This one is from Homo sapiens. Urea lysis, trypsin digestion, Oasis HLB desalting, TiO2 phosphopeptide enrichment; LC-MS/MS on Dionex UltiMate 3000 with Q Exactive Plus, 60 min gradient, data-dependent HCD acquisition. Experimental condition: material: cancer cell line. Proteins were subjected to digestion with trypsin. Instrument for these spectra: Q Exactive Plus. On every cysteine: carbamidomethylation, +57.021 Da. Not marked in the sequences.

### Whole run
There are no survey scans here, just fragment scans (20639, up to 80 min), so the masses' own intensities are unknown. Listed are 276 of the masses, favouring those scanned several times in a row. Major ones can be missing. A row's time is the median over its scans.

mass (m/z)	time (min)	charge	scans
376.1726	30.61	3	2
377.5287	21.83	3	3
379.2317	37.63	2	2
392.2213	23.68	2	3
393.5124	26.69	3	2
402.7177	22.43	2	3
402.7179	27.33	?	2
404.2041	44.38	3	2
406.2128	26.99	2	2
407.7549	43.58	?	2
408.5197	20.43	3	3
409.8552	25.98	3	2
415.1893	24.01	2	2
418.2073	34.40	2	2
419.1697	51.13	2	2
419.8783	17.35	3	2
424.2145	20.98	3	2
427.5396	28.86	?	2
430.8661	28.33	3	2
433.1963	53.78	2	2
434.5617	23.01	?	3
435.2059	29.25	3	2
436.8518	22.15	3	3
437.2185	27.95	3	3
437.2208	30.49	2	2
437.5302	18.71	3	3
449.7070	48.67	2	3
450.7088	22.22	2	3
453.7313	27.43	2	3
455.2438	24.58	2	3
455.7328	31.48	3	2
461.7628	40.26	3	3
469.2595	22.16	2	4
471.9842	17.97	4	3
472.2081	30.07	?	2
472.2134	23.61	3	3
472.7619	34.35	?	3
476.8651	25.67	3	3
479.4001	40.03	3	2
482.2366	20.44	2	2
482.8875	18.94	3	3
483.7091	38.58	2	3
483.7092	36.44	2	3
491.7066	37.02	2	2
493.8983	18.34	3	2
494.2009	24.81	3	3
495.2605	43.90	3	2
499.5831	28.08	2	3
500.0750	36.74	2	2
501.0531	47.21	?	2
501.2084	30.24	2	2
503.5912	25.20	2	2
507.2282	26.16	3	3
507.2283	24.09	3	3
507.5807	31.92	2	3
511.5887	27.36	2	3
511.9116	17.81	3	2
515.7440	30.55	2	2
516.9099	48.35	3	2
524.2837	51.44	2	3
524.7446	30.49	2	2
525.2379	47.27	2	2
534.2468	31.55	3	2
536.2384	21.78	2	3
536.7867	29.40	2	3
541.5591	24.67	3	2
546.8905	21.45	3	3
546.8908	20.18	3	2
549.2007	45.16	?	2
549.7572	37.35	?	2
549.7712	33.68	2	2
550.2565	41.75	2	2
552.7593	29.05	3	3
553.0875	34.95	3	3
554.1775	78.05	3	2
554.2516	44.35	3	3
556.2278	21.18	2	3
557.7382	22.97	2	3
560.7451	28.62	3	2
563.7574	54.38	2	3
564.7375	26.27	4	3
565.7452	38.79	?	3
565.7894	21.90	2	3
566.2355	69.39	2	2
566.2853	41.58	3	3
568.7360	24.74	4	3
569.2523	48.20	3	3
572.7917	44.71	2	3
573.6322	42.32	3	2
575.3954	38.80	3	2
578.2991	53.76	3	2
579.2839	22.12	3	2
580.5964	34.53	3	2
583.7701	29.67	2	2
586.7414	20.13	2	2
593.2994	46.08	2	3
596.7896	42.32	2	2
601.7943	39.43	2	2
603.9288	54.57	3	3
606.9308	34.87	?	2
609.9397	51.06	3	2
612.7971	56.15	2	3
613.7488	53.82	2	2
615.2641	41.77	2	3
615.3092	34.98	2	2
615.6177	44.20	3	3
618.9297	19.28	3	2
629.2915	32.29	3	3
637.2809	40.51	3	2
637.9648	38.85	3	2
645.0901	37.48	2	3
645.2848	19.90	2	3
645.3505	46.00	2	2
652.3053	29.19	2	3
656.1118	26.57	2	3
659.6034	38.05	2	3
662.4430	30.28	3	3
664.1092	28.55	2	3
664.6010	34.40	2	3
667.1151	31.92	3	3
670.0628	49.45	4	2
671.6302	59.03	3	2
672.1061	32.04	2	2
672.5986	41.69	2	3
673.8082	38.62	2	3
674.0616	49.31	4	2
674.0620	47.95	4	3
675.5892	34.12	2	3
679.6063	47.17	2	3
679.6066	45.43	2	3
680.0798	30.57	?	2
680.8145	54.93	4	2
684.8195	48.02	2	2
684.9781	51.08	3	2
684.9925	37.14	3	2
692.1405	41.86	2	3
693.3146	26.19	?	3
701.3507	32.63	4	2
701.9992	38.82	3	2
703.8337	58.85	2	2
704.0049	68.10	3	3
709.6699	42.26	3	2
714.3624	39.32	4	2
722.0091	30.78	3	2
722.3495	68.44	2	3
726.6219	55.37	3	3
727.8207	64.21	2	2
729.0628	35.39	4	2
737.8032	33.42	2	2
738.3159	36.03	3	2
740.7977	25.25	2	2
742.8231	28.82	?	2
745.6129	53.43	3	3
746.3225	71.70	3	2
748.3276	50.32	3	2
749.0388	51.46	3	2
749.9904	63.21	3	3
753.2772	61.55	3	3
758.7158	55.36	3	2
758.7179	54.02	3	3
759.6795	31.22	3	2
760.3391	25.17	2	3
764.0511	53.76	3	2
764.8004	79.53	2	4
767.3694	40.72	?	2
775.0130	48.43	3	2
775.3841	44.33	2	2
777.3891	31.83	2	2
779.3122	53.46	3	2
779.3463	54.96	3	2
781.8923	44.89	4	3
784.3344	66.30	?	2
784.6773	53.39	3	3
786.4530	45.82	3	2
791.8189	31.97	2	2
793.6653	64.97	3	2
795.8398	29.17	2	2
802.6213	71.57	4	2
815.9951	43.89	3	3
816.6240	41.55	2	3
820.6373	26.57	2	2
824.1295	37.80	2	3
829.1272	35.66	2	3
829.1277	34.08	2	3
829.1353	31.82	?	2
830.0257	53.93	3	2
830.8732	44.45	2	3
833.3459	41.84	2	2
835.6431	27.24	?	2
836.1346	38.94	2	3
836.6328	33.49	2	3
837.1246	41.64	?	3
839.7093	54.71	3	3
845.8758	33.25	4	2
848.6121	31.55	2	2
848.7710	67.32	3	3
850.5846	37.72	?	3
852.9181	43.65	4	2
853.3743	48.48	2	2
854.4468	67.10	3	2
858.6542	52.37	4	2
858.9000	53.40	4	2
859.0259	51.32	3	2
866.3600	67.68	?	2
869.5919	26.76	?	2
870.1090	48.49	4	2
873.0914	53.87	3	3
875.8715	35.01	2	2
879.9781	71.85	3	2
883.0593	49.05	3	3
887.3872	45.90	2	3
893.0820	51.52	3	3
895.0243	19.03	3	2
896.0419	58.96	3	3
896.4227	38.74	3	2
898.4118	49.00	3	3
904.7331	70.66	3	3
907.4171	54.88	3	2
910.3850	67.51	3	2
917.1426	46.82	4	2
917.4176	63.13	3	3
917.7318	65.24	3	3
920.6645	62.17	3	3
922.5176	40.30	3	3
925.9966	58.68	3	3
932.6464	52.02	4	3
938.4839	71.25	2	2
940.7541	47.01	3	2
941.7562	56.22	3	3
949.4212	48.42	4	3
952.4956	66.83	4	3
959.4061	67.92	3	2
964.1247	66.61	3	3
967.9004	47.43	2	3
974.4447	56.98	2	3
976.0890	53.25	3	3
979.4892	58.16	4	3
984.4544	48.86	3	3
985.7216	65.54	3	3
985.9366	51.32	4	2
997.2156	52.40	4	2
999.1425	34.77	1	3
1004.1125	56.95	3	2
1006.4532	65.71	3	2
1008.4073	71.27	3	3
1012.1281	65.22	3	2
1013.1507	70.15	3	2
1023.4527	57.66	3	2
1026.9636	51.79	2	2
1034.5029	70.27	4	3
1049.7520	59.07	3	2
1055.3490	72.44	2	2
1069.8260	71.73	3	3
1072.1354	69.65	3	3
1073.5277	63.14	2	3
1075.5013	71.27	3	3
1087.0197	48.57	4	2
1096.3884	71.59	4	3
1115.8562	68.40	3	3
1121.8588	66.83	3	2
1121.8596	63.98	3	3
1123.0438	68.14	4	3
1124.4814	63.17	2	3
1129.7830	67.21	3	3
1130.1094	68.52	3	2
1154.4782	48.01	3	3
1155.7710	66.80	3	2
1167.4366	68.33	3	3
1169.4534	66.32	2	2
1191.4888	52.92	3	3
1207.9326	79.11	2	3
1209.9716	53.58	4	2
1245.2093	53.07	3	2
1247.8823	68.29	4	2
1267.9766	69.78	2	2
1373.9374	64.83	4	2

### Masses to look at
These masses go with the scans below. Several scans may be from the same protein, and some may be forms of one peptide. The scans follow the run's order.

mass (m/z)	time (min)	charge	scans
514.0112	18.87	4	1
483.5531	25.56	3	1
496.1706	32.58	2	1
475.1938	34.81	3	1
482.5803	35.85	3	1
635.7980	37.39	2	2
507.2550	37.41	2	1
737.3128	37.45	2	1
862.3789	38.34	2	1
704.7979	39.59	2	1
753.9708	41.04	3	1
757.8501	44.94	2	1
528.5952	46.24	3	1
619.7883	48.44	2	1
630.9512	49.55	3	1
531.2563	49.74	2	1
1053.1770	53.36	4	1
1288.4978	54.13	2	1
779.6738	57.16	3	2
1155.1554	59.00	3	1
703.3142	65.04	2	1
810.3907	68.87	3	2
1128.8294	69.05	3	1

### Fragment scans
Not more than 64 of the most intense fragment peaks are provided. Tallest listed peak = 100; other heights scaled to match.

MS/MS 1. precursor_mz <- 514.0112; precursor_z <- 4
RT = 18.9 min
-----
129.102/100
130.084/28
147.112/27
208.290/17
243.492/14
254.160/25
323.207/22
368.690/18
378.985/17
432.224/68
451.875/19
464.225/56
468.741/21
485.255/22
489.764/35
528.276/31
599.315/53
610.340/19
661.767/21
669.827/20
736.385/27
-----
Possible sequences:
* RLEEAHQAEKPQS(+79.97)PPKK - highly likely
From: Protein Jumonji (JARID2, Q92833)
Fragment assignments:
m/z 129.102: y1-H2O
m/z 130.084: y1-NH3
m/z 147.112: y1
m/z 323.207: int(PPK)
m/z 368.690: b6(2+)
m/z 528.276: b4
m/z 599.315: b5
m/z 610.340: y11-H3PO4(2+)

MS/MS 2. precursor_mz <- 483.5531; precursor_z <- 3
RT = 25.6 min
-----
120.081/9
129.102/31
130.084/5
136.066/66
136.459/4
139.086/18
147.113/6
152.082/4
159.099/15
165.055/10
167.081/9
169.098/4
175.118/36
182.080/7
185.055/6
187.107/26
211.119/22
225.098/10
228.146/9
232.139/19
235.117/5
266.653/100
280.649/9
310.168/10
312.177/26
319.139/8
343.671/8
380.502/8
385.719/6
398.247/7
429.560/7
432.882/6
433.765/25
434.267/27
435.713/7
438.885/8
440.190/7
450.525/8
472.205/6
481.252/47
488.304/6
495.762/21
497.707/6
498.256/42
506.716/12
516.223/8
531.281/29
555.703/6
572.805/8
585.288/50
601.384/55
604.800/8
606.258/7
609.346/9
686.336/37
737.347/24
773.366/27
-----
Possible sequences:
* ARPSS(+79.97)PSTSWHR - more likely than not
* ARPS(+79.97)SPSTSWHR - less likely
Same sequence; the site is what is uncertain.
From: MAP7 domain-containing protein 1 (MAP7D1, Q3KQU3)
Fragment assignments under the best match:
m/z 175.118: y1
m/z 211.119: b2-NH3
m/z 228.146: b2
m/z 312.177: y2
m/z 343.671: y5(2+)
m/z 435.713: y7(2+)
m/z 481.252: b5-H3PO4
m/z 498.256: y3
m/z 585.288: y4
m/z 686.336: y5
m/z 773.366: y6

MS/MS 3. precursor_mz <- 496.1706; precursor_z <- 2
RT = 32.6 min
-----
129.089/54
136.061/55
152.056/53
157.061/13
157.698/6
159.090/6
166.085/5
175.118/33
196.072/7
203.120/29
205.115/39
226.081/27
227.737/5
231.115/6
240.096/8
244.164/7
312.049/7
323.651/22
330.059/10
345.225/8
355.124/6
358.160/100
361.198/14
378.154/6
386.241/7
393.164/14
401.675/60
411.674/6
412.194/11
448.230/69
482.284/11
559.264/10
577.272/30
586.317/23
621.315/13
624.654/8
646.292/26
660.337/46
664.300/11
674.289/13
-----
Possible sequences:
* S(+79.97)CSESWR - more likely than not
* SCS(+79.97)ESWR - less likely
Same sequence; the site is what is uncertain.
From: Rho guanine nucleotide exchange factor 18 (ARHGEF18, Q6ZSZ5)
Fragment assignments under the best match:
m/z 159.090: W immonium
m/z 175.118: y1
m/z 323.651: y5-H2O(2+)
m/z 361.198: y2
m/z 448.230: y3
m/z 559.264: y4-H2O
m/z 577.272: y4
m/z 646.292: y5-H2O
m/z 664.300: y5

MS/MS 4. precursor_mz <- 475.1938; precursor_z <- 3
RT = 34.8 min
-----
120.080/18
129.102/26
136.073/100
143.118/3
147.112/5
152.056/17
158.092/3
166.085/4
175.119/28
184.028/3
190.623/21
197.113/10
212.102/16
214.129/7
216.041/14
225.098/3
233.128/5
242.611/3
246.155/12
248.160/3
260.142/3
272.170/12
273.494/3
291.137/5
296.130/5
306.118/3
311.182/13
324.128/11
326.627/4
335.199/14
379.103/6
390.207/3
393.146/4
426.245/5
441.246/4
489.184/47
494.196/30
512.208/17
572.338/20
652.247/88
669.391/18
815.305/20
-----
Possible sequences:
* DAHSTPYYY(+79.97)AR - almost certain
From: Gamma-tubulin complex component 3 (TUBGCP3, Q96CW5)
Fragment assignments:
m/z 136.073: Y immonium
m/z 158.092: y1-NH3
m/z 175.119: y1
m/z 216.041: Y(ph) immonium
m/z 225.098: int(HS)
m/z 246.155: y2
m/z 306.118: b3-H2O
m/z 324.128: b3
m/z 326.627: y4(2+)
m/z 393.146: b4-H2O
m/z 489.184: y3
m/z 494.196: b5-H2O
m/z 512.208: b5
m/z 652.247: y4
m/z 815.305: y5

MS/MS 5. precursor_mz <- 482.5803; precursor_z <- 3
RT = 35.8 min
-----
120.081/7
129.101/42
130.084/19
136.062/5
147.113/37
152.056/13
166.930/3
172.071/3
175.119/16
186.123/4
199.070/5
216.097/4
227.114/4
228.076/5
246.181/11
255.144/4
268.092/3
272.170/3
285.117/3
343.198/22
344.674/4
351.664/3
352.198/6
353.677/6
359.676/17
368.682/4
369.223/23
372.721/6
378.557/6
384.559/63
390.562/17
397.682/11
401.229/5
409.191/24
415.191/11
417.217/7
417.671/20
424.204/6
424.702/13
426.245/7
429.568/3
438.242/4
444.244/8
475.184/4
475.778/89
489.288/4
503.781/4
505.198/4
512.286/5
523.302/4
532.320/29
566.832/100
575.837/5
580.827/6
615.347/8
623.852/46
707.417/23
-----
Possible sequences:
* TNS(+79.97)LSRPGALPPR - almost certain
From: SH3 domain-containing kinase-binding protein 1 (SH3KBP1, Q96B97)
Fragment assignments:
m/z 175.119: y1
m/z 199.070: b2-NH3
m/z 216.097: b2
m/z 255.144: y2-NH3
m/z 272.170: y2
m/z 285.117: b3-H3PO4
m/z 352.198: y3-NH3
m/z 369.223: y3
m/z 475.778: y9(2+)
m/z 532.320: y10(2+)
m/z 566.832: y11-H3PO4(2+)
m/z 623.852: y12-H3PO4(2+)
m/z 707.417: y7

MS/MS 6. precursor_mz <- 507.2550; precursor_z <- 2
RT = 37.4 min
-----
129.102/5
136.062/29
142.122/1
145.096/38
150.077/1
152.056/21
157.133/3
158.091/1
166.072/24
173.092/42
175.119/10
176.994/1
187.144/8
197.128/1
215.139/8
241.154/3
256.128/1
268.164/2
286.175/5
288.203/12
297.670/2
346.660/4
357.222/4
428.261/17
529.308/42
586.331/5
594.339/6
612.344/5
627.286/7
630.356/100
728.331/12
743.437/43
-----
Possible sequences:
* TAITTAS(+79.97)IR - almost certain
From: Hyccin 2 (HYCC2, Q8IXS8)
Fragment assignments:
m/z 145.096: a2
m/z 158.091: y1-NH3
m/z 173.092: b2
m/z 175.119: y1
m/z 187.144: int(IT-CO)
m/z 197.128: int(IT-H2O)
m/z 215.139: int(IT)
m/z 268.164: b3-H2O
m/z 286.175: b3
m/z 288.203: y2
m/z 357.222: y3-H3PO4
m/z 428.261: y4-H3PO4
m/z 529.308: y5-H3PO4
m/z 627.286: y5
m/z 630.356: y6-H3PO4
m/z 728.331: y6
m/z 743.437: y7-H3PO4

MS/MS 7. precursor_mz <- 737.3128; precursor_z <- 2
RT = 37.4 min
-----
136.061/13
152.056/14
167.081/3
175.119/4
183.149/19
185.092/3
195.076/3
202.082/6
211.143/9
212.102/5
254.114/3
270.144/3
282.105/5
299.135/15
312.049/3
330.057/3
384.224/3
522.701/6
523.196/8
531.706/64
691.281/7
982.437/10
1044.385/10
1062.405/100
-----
Possible sequences:
* NSPLPNCTY(+79.97)ATR - more likely than not
* NSPLPNCTYAT(+79.97)R - less likely
Same sequence; the site is what is uncertain.
From: Tight junction-associated protein 1 (TJAP1, Q5JTD0)
Fragment assignments under the best match:
m/z 167.081: int(SP-H2O)
m/z 175.119: y1
m/z 183.149: int(PL-CO)
m/z 185.092: int(SP)
m/z 202.082: b2
m/z 211.143: int(PL)
m/z 212.102: int(PN)
m/z 282.105: b3-NH3
m/z 299.135: b3
m/z 522.701: y8-H2O(2+)
m/z 523.196: y8-NH3(2+)
m/z 531.706: y8(2+)
m/z 691.281: y5
m/z 1044.385: y8-H2O
m/z 1062.405: y8

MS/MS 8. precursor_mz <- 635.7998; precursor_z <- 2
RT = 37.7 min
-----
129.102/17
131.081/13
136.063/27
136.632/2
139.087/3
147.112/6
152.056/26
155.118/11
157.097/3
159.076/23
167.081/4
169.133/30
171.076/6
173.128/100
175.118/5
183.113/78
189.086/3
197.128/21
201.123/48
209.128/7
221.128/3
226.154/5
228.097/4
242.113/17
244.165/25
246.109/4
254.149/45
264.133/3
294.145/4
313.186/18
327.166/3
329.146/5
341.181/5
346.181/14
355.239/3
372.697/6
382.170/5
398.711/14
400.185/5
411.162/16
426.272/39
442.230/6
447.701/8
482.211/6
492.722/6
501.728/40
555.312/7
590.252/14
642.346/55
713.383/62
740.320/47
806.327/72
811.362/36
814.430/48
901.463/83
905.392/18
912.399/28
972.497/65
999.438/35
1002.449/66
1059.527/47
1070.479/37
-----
Possible sequences:
* LSASTASELS(+79.97)PK - almost certain
From: MAP7 domain-containing protein 1 (MAP7D1, Q3KQU3)
Fragment assignments:
m/z 129.102: y1-H2O
m/z 131.081: int(SA-CO)
m/z 147.112: y1
m/z 159.076: int(SA)
m/z 171.076: int(ST-H2O)
m/z 173.128: a2
m/z 183.113: b2-H2O
m/z 189.086: int(ST)
m/z 201.123: b2
m/z 226.154: y2-H2O
m/z 228.097: int(SAS-H2O)
m/z 244.165: y2
m/z 246.109: int(SAS)
m/z 254.149: b3-H2O
m/z 313.186: y3-H3PO4
m/z 341.181: b4-H2O
m/z 411.162: y3
m/z 426.272: y4-H3PO4
m/z 442.230: b5-H2O
m/z 447.701: y8-H2O(2+)
m/z 555.312: y5-H3PO4
m/z 642.346: y6-H3PO4
m/z 713.383: y7-H3PO4
m/z 740.320: y6
m/z 811.362: y7
m/z 814.430: y8-H3PO4
m/z 901.463: y9-H3PO4
m/z 912.399: y8
m/z 972.497: y10-H3PO4
m/z 999.438: y9
m/z 1059.527: y11-H3PO4
m/z 1070.479: y10

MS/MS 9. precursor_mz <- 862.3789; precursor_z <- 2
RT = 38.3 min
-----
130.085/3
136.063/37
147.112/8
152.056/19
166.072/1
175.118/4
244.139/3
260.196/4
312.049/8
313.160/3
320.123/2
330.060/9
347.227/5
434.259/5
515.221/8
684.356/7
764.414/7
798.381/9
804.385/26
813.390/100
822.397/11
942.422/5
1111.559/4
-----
Possible sequences:
* RSS(+79.97)SDEQGLSYSSLK - more likely than not
* RSSS(+79.97)DEQGLSYSSLK - less likely
* RS(+79.97)SSDEQGLSYSSLK - less likely
Same sequence; the site is what is uncertain.
From: Interleukin-1 receptor accessory protein (IL1RAP, Q9NPH3)
Fragment assignments under the best match:
m/z 130.085: y1-NH3
m/z 147.112: y1
m/z 244.139: b2
m/z 260.196: y2
m/z 313.160: b3-H3PO4
m/z 347.227: y3
m/z 434.259: y4
m/z 515.221: b5-H3PO4
m/z 684.356: y6
m/z 813.390: parent-H3PO4(2+)
m/z 942.422: b9-H3PO4
m/z 1111.559: y10

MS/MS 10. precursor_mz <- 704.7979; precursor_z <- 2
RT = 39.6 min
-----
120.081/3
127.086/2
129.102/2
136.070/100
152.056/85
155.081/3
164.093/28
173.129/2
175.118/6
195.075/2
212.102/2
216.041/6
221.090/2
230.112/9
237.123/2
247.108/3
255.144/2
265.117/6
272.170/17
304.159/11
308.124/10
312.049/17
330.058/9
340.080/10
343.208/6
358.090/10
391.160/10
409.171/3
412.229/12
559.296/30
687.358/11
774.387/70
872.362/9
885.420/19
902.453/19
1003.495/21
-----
Possible sequences:
* SGYTQSQFS(+79.97)APR - almost certain
From: Caprin-1 (CAPRIN1, Q14444)
Fragment assignments:
m/z 120.081: F immonium
m/z 175.118: y1
m/z 212.102: int(TQ-H2O)
m/z 221.090: int(GY)
m/z 230.112: int(TQ)
m/z 237.123: int(YT-CO)
m/z 247.108: int(YT-H2O)
m/z 255.144: y2-NH3
m/z 265.117: int(YT)
m/z 272.170: y2
m/z 308.124: b3
m/z 343.208: y3
m/z 391.160: b4-H2O
m/z 409.171: b4
m/z 412.229: y4-H3PO4
m/z 559.296: y5-H3PO4
m/z 687.358: y6-H3PO4
m/z 774.387: y7-H3PO4
m/z 872.362: y7
m/z 902.453: y8-H3PO4
m/z 1003.495: y9-H3PO4

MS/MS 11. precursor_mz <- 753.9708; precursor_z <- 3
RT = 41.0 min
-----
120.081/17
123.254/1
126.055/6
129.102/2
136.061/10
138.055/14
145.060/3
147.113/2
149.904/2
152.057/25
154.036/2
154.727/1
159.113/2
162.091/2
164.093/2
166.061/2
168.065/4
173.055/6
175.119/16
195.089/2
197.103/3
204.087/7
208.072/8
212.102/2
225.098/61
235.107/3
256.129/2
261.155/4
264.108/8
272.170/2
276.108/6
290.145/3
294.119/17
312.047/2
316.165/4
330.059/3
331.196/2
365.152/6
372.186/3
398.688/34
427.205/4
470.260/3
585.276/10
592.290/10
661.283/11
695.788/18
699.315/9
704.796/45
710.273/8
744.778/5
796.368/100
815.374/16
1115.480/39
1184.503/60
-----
Possible sequences:
* FSVCGSSQES(+79.97)DSLPNSAHDR - less likely
* FSVCGSSQESDS(+79.97)LPNSAHDR - less likely
* FSVCGS(+79.97)SQESDSLPNSAHDR - less likely
* FSVCGSS(+79.97)QESDSLPNSAHDR - less likely
Same sequence; the site is what is uncertain.
From: Fidgetin-like protein 1 (FIGNL1, Q6PIW4)
Fragment assignments under the best match:
m/z 120.081: F immonium
m/z 175.119: y1
m/z 235.107: b2
m/z 290.145: y2
m/z 316.165: b3-H2O
m/z 398.688: y7(2+)
m/z 427.205: y3
m/z 585.276: y5
m/z 699.315: y6
m/z 796.368: y7

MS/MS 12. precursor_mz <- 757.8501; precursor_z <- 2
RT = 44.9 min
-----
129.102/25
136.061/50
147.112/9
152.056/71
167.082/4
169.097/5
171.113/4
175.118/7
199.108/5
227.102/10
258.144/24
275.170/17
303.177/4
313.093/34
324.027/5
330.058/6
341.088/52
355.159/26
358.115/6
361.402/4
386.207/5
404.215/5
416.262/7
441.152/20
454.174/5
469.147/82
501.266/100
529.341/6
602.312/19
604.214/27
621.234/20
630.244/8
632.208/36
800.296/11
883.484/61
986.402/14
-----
Possible sequences:
* PY(+79.97)QYPALTPEQK - almost certain
From: Fructose-bisphosphate aldolase A (ALDOA, P04075)
Fragment assignments:
m/z 129.102: y1-H2O
m/z 147.112: y1
m/z 169.097: int(PA)
m/z 171.113: int(TP-CO)
m/z 199.108: int(TP)
m/z 227.102: int(PE)
m/z 258.144: y2-NH3
m/z 275.170: y2
m/z 313.093: a2
m/z 341.088: b2
m/z 355.159: int(PEQ)
m/z 404.215: y3
m/z 441.152: a3
m/z 469.147: b3
m/z 501.266: y4
m/z 602.312: y5
m/z 604.214: a4
m/z 632.208: b4
m/z 800.296: b6
m/z 883.484: y8

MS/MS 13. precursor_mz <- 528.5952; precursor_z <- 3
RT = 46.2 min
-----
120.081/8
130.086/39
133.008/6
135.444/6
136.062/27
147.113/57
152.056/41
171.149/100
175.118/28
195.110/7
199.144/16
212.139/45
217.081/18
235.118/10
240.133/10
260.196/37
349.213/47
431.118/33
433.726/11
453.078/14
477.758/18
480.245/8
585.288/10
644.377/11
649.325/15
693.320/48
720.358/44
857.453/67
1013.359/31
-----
Possible sequences:
* VVSEDTSHY(+79.97)ILIK - highly likely
From: DNA excision repair protein ERCC-5 (ERCC5, P28715)
Fragment assignments:
m/z 130.086: y1-NH3
m/z 147.113: y1
m/z 171.149: a2
m/z 199.144: b2
m/z 260.196: y2
m/z 433.726: y6(2+)
m/z 585.288: y9(2+)
m/z 693.320: y11(2+)

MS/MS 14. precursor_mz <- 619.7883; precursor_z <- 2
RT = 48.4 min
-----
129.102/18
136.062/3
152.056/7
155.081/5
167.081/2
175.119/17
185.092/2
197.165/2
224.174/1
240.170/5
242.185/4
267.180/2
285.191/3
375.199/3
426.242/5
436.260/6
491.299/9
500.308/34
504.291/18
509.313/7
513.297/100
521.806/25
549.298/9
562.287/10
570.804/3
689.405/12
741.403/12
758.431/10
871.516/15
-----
Possible sequences: no confident match

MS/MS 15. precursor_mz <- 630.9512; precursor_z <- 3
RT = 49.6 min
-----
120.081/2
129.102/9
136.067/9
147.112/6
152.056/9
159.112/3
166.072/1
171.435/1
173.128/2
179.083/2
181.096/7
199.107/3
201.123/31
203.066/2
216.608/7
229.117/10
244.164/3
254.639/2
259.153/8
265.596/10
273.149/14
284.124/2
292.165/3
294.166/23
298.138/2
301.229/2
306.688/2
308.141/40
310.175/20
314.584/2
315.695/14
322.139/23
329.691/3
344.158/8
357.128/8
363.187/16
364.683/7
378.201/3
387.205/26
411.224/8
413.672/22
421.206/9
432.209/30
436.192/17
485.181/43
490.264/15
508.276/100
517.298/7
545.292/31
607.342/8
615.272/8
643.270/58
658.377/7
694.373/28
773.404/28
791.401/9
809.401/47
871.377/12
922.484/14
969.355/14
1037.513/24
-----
Possible sequences:
* RHS(+79.97)S(+79.97)LIDIDSVPTYK - almost certain
From: RAS guanyl-releasing protein 2 (RASGRP2, Q7LDG7)
Fragment assignments:
m/z 129.102: y1-H2O
m/z 147.112: y1
m/z 181.096: int(PT-H2O)
m/z 199.107: int(PT)
m/z 201.123: int(ID-CO)
m/z 203.066: int(DS)
m/z 229.117: int(ID)
m/z 254.639: y4(2+)
m/z 265.596: b4-H3PO4(2+)
m/z 292.165: y2-H2O
m/z 294.166: b2
m/z 310.175: y2
m/z 314.584: b4(2+)
m/z 322.139: b5-H3PO4(2+)
m/z 363.187: b3-H3PO4
m/z 411.224: y3
m/z 436.192: b7-H3PO4(2+)
m/z 485.181: b7(2+)
m/z 490.264: y4-H2O
m/z 508.276: y4
m/z 607.342: y5
m/z 643.270: b5-H3PO4
m/z 694.373: y6
m/z 809.401: y7
m/z 871.377: b7-H3PO4
m/z 922.484: y8
m/z 969.355: b7
m/z 1037.513: y9

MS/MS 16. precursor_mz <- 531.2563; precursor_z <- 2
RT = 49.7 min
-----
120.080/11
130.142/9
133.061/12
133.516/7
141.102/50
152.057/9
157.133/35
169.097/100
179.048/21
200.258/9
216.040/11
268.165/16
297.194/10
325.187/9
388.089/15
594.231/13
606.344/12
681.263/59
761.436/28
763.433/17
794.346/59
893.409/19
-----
Possible sequences:
* PAVLSGY(+79.97)FK - almost certain
From: Protein PRRC2C (PRRC2C, Q9Y520)
Fragment assignments:
m/z 120.080: F immonium
m/z 141.102: a2
m/z 169.097: b2
m/z 216.040: Y(ph) immonium
m/z 268.165: b3
m/z 388.089: int(SGY(+79.97))
m/z 594.231: y4
m/z 681.263: y5
m/z 794.346: y6
m/z 893.409: y7

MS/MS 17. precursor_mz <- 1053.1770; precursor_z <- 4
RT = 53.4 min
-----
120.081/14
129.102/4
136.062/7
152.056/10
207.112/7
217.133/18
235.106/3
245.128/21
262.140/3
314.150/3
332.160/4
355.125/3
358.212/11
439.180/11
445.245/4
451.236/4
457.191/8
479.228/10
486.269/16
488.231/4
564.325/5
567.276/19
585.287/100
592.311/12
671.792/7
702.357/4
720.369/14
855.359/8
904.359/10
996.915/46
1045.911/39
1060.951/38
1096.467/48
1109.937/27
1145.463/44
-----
Possible sequences:
* FSPFLQTAEDNTQDEVAGAPADHHGPS(+79.97)DEEQGS(+79.97)PPEDK - highly likely
From: Ras-responsive element-binding protein 1 (RREB1, Q92766)
Fragment assignments:
m/z 120.081: F immonium
m/z 129.102: y1-H2O
m/z 207.112: a2
m/z 217.133: int(PF-CO)
m/z 235.106: b2
m/z 245.128: int(PF)
m/z 262.140: y2
m/z 314.150: b3-H2O
m/z 332.160: b3
m/z 358.212: int(PFL)
m/z 439.180: int(PPED)
m/z 445.245: int(SPFL)
m/z 451.236: a4
m/z 479.228: b4
m/z 486.269: int(PFLQ)
m/z 488.231: y4
m/z 567.276: y5-H2O
m/z 585.287: y5
m/z 592.311: b5
m/z 702.357: b6-H2O
m/z 720.369: b6
m/z 1045.911: y19-H3PO4(2+)
m/z 1109.937: y21-H3PO4(2+)
m/z 1145.463: y22-H3PO4(2+)

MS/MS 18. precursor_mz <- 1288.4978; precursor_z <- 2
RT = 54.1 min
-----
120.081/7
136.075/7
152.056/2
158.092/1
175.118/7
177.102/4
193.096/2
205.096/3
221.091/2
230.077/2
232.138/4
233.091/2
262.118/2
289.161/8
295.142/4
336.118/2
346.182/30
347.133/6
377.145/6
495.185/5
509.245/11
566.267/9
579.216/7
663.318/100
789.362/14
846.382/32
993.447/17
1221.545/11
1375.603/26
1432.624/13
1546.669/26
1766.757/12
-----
Possible sequences: unidentified

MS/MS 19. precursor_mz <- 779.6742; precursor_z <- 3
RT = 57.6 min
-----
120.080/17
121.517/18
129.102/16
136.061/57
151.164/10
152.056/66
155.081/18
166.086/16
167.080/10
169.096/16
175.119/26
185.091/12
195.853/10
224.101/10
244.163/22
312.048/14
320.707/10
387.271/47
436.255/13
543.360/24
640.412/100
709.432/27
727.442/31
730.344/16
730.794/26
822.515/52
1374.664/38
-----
Possible sequences:
* SPSDEGPGSMGDDGQLS(+79.97)PGVLVR - highly likely
From: Mitogen-activated protein kinase kinase kinase kinase 1 (MAP4K1, Q92918)
Fragment assignments:
m/z 155.081: int(GP)
m/z 167.080: b2-H2O
m/z 175.119: y1
m/z 185.091: b2
m/z 320.707: y6(2+)
m/z 387.271: y3
m/z 543.360: y5
m/z 640.412: y6
m/z 709.432: y7-H3PO4
m/z 822.515: y8-H3PO4
m/z 1374.664: y13-H2O

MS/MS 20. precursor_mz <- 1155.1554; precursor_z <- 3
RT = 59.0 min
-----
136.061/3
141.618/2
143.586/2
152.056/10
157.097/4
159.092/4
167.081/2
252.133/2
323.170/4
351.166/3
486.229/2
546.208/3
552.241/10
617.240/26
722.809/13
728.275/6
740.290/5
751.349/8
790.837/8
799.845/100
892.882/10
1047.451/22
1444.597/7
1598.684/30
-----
Possible sequences:
* S(+79.97)PTTSPIYHN(+0.98)GQDLSWPGPANDSTLEAQY(+79.97)R - highly likely
From: Docking protein 3 (DOK3, Q7L591)
Fragment assignments:
m/z 159.092: W immonium
m/z 167.081: b2-H3PO4
m/z 252.133: int(PGP)
m/z 323.170: int(PGPA)
m/z 546.208: y3
m/z 552.241: int(PGPAND)
m/z 617.240: y4
m/z 722.809: y12(2+)
m/z 728.275: y5-H2O
m/z 740.290: b13(2+)
m/z 790.837: y14-H2O(2+)
m/z 799.845: y14(2+)
m/z 892.882: y15(2+)
m/z 1047.451: y8
m/z 1444.597: y12
m/z 1598.684: y14

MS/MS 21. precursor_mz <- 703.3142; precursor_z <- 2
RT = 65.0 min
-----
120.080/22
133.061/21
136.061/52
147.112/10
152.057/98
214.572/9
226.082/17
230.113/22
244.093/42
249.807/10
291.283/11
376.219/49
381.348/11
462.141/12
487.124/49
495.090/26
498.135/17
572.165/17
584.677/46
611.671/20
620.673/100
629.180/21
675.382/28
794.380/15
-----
Possible sequences:
* DQY(+79.97)LMWLTQK - almost certain
From: Phosphatidylinositol 3-kinase regulatory subunit alpha (PIK3R1, P27986)
Fragment assignments:
m/z 147.112: y1
m/z 226.082: b2-H2O
m/z 244.093: b2
m/z 376.219: y3
m/z 487.124: b3
m/z 675.382: y5

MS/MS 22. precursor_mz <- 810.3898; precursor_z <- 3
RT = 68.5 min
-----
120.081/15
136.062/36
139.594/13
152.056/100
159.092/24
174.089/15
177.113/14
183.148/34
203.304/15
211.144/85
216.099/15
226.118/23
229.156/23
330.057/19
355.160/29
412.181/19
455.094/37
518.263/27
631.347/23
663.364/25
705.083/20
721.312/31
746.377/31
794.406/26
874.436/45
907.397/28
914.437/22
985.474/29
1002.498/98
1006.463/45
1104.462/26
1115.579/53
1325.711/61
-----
Possible sequences:
* AS(+79.97)PEPQEWVPIIQQDIQSQR - highly likely
From: a variant or close relative of Large proline-rich protein BAG6 (BAG6, P46379)
Fragment assignments:
m/z 159.092: W immonium
m/z 183.148: int(PI-CO)
m/z 211.144: int(PI)
m/z 216.099: int(QS)
m/z 226.118: int(PQ)
m/z 355.160: int(EPQ)
m/z 518.263: y4
m/z 631.347: y5
m/z 663.364: y11(2+)
m/z 721.312: b7-H3PO4
m/z 746.377: y6
m/z 874.436: y7
m/z 907.397: b8-H3PO4
m/z 985.474: y8-NH3
m/z 1002.498: y8
m/z 1006.463: b9-H3PO4
m/z 1104.462: b9
m/z 1115.579: y9
m/z 1325.711: y11

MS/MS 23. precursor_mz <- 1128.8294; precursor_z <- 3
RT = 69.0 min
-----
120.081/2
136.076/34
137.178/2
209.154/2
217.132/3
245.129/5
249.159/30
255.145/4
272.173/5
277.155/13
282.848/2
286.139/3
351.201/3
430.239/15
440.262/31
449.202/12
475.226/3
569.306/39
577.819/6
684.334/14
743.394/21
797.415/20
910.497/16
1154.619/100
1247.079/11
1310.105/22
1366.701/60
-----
Possible sequences:
* YLGDAFGS(+79.97)PQTDHGFETDPDPFLLDEPAPR - more likely than not
* YLGDAFGSPQTDHGFET(+79.97)DPDPFLLDEPAPR - less likely
* YLGDAFGSPQT(+79.97)DHGFETDPDPFLLDEPAPR - less likely
Same sequence; the site is what is uncertain.
From: Zinc finger protein 395 (ZNF395, Q9H8N7)
Fragment assignments under the best match:
m/z 120.081: F immonium
m/z 136.076: Y immonium
m/z 217.132: int(PF-CO)
m/z 245.129: int(PF)
m/z 249.159: a2
m/z 255.145: y2-NH3
m/z 272.173: y2
m/z 277.155: b2
m/z 286.139: int(LGD)
m/z 440.262: y4
m/z 449.202: b4
m/z 569.306: y5
m/z 577.819: y10(2+)
m/z 684.334: y6
m/z 797.415: y7
m/z 910.497: y8
m/z 1154.619: y10
m/z 1366.701: y12

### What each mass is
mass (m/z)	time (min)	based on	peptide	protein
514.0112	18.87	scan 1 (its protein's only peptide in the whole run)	RLEEAHQAEKPQS(+79.97)PPKK	JARID2 (rests on one peptide)
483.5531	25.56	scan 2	ARPSS(+79.97)PSTSWHR (site uncertain)	MAP7D1
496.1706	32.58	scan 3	S(+79.97)CSESWR (site uncertain)	ARHGEF18
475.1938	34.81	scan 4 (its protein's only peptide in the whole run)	DAHSTPYYY(+79.97)AR	TUBGCP3 (rests on one peptide)
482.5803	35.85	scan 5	TNS(+79.97)LSRPGALPPR	SH3KBP1
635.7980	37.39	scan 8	LSASTASELS(+79.97)PK	MAP7D1
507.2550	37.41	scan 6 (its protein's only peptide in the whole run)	TAITTAS(+79.97)IR	HYCC2 (rests on one peptide)
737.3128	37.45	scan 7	NSPLPNCTY(+79.97)ATR (site uncertain)	TJAP1
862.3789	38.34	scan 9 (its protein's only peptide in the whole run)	RSS(+79.97)SDEQGLSYSSLK (site uncertain)	IL1RAP (rests on one peptide)
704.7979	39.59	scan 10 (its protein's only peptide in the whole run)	SGYTQSQFS(+79.97)APR	CAPRIN1 (rests on one peptide)
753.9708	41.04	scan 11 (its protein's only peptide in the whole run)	FSVCGSSQES(+79.97)DSLPNSAHDR (site uncertain)	FIGNL1 (rests on one peptide)
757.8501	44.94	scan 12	PY(+79.97)QYPALTPEQK	ALDOA
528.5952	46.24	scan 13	VVSEDTSHY(+79.97)ILIK	ERCC5
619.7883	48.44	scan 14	unassigned	-
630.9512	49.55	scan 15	RHS(+79.97)S(+79.97)LIDIDSVPTYK	RASGRP2
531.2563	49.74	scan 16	PAVLSGY(+79.97)FK	PRRC2C
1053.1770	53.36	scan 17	FSPFLQTAEDNTQDEVAGAPADHHGPS(+79.97)DEEQGS(+79.97)PPEDK	RREB1
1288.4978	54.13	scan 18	unassigned	-
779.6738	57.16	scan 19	SPSDEGPGSMGDDGQLS(+79.97)PGVLVR	MAP4K1
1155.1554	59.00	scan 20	S(+79.97)PTTSPIYHN(+0.98)GQDLSWPGPANDSTLEAQY(+79.97)R	DOK3
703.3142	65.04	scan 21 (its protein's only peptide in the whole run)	DQY(+79.97)LMWLTQK	PIK3R1 (rests on one peptide)
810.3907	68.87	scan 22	AS(+79.97)PEPQEWVPIIQQDIQSQR	a variant or close relative of BAG6
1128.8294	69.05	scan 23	YLGDAFGS(+79.97)PQTDHGFETDPDPFLLDEPAPR (site uncertain)	ZNF395

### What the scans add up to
- Scans 2 and 8: 2 peptides of MAP7 domain-containing protein 1 (MAP7D1, Q3KQU3). These scans cover residues 451-462 and 465-476 of its 841 residues.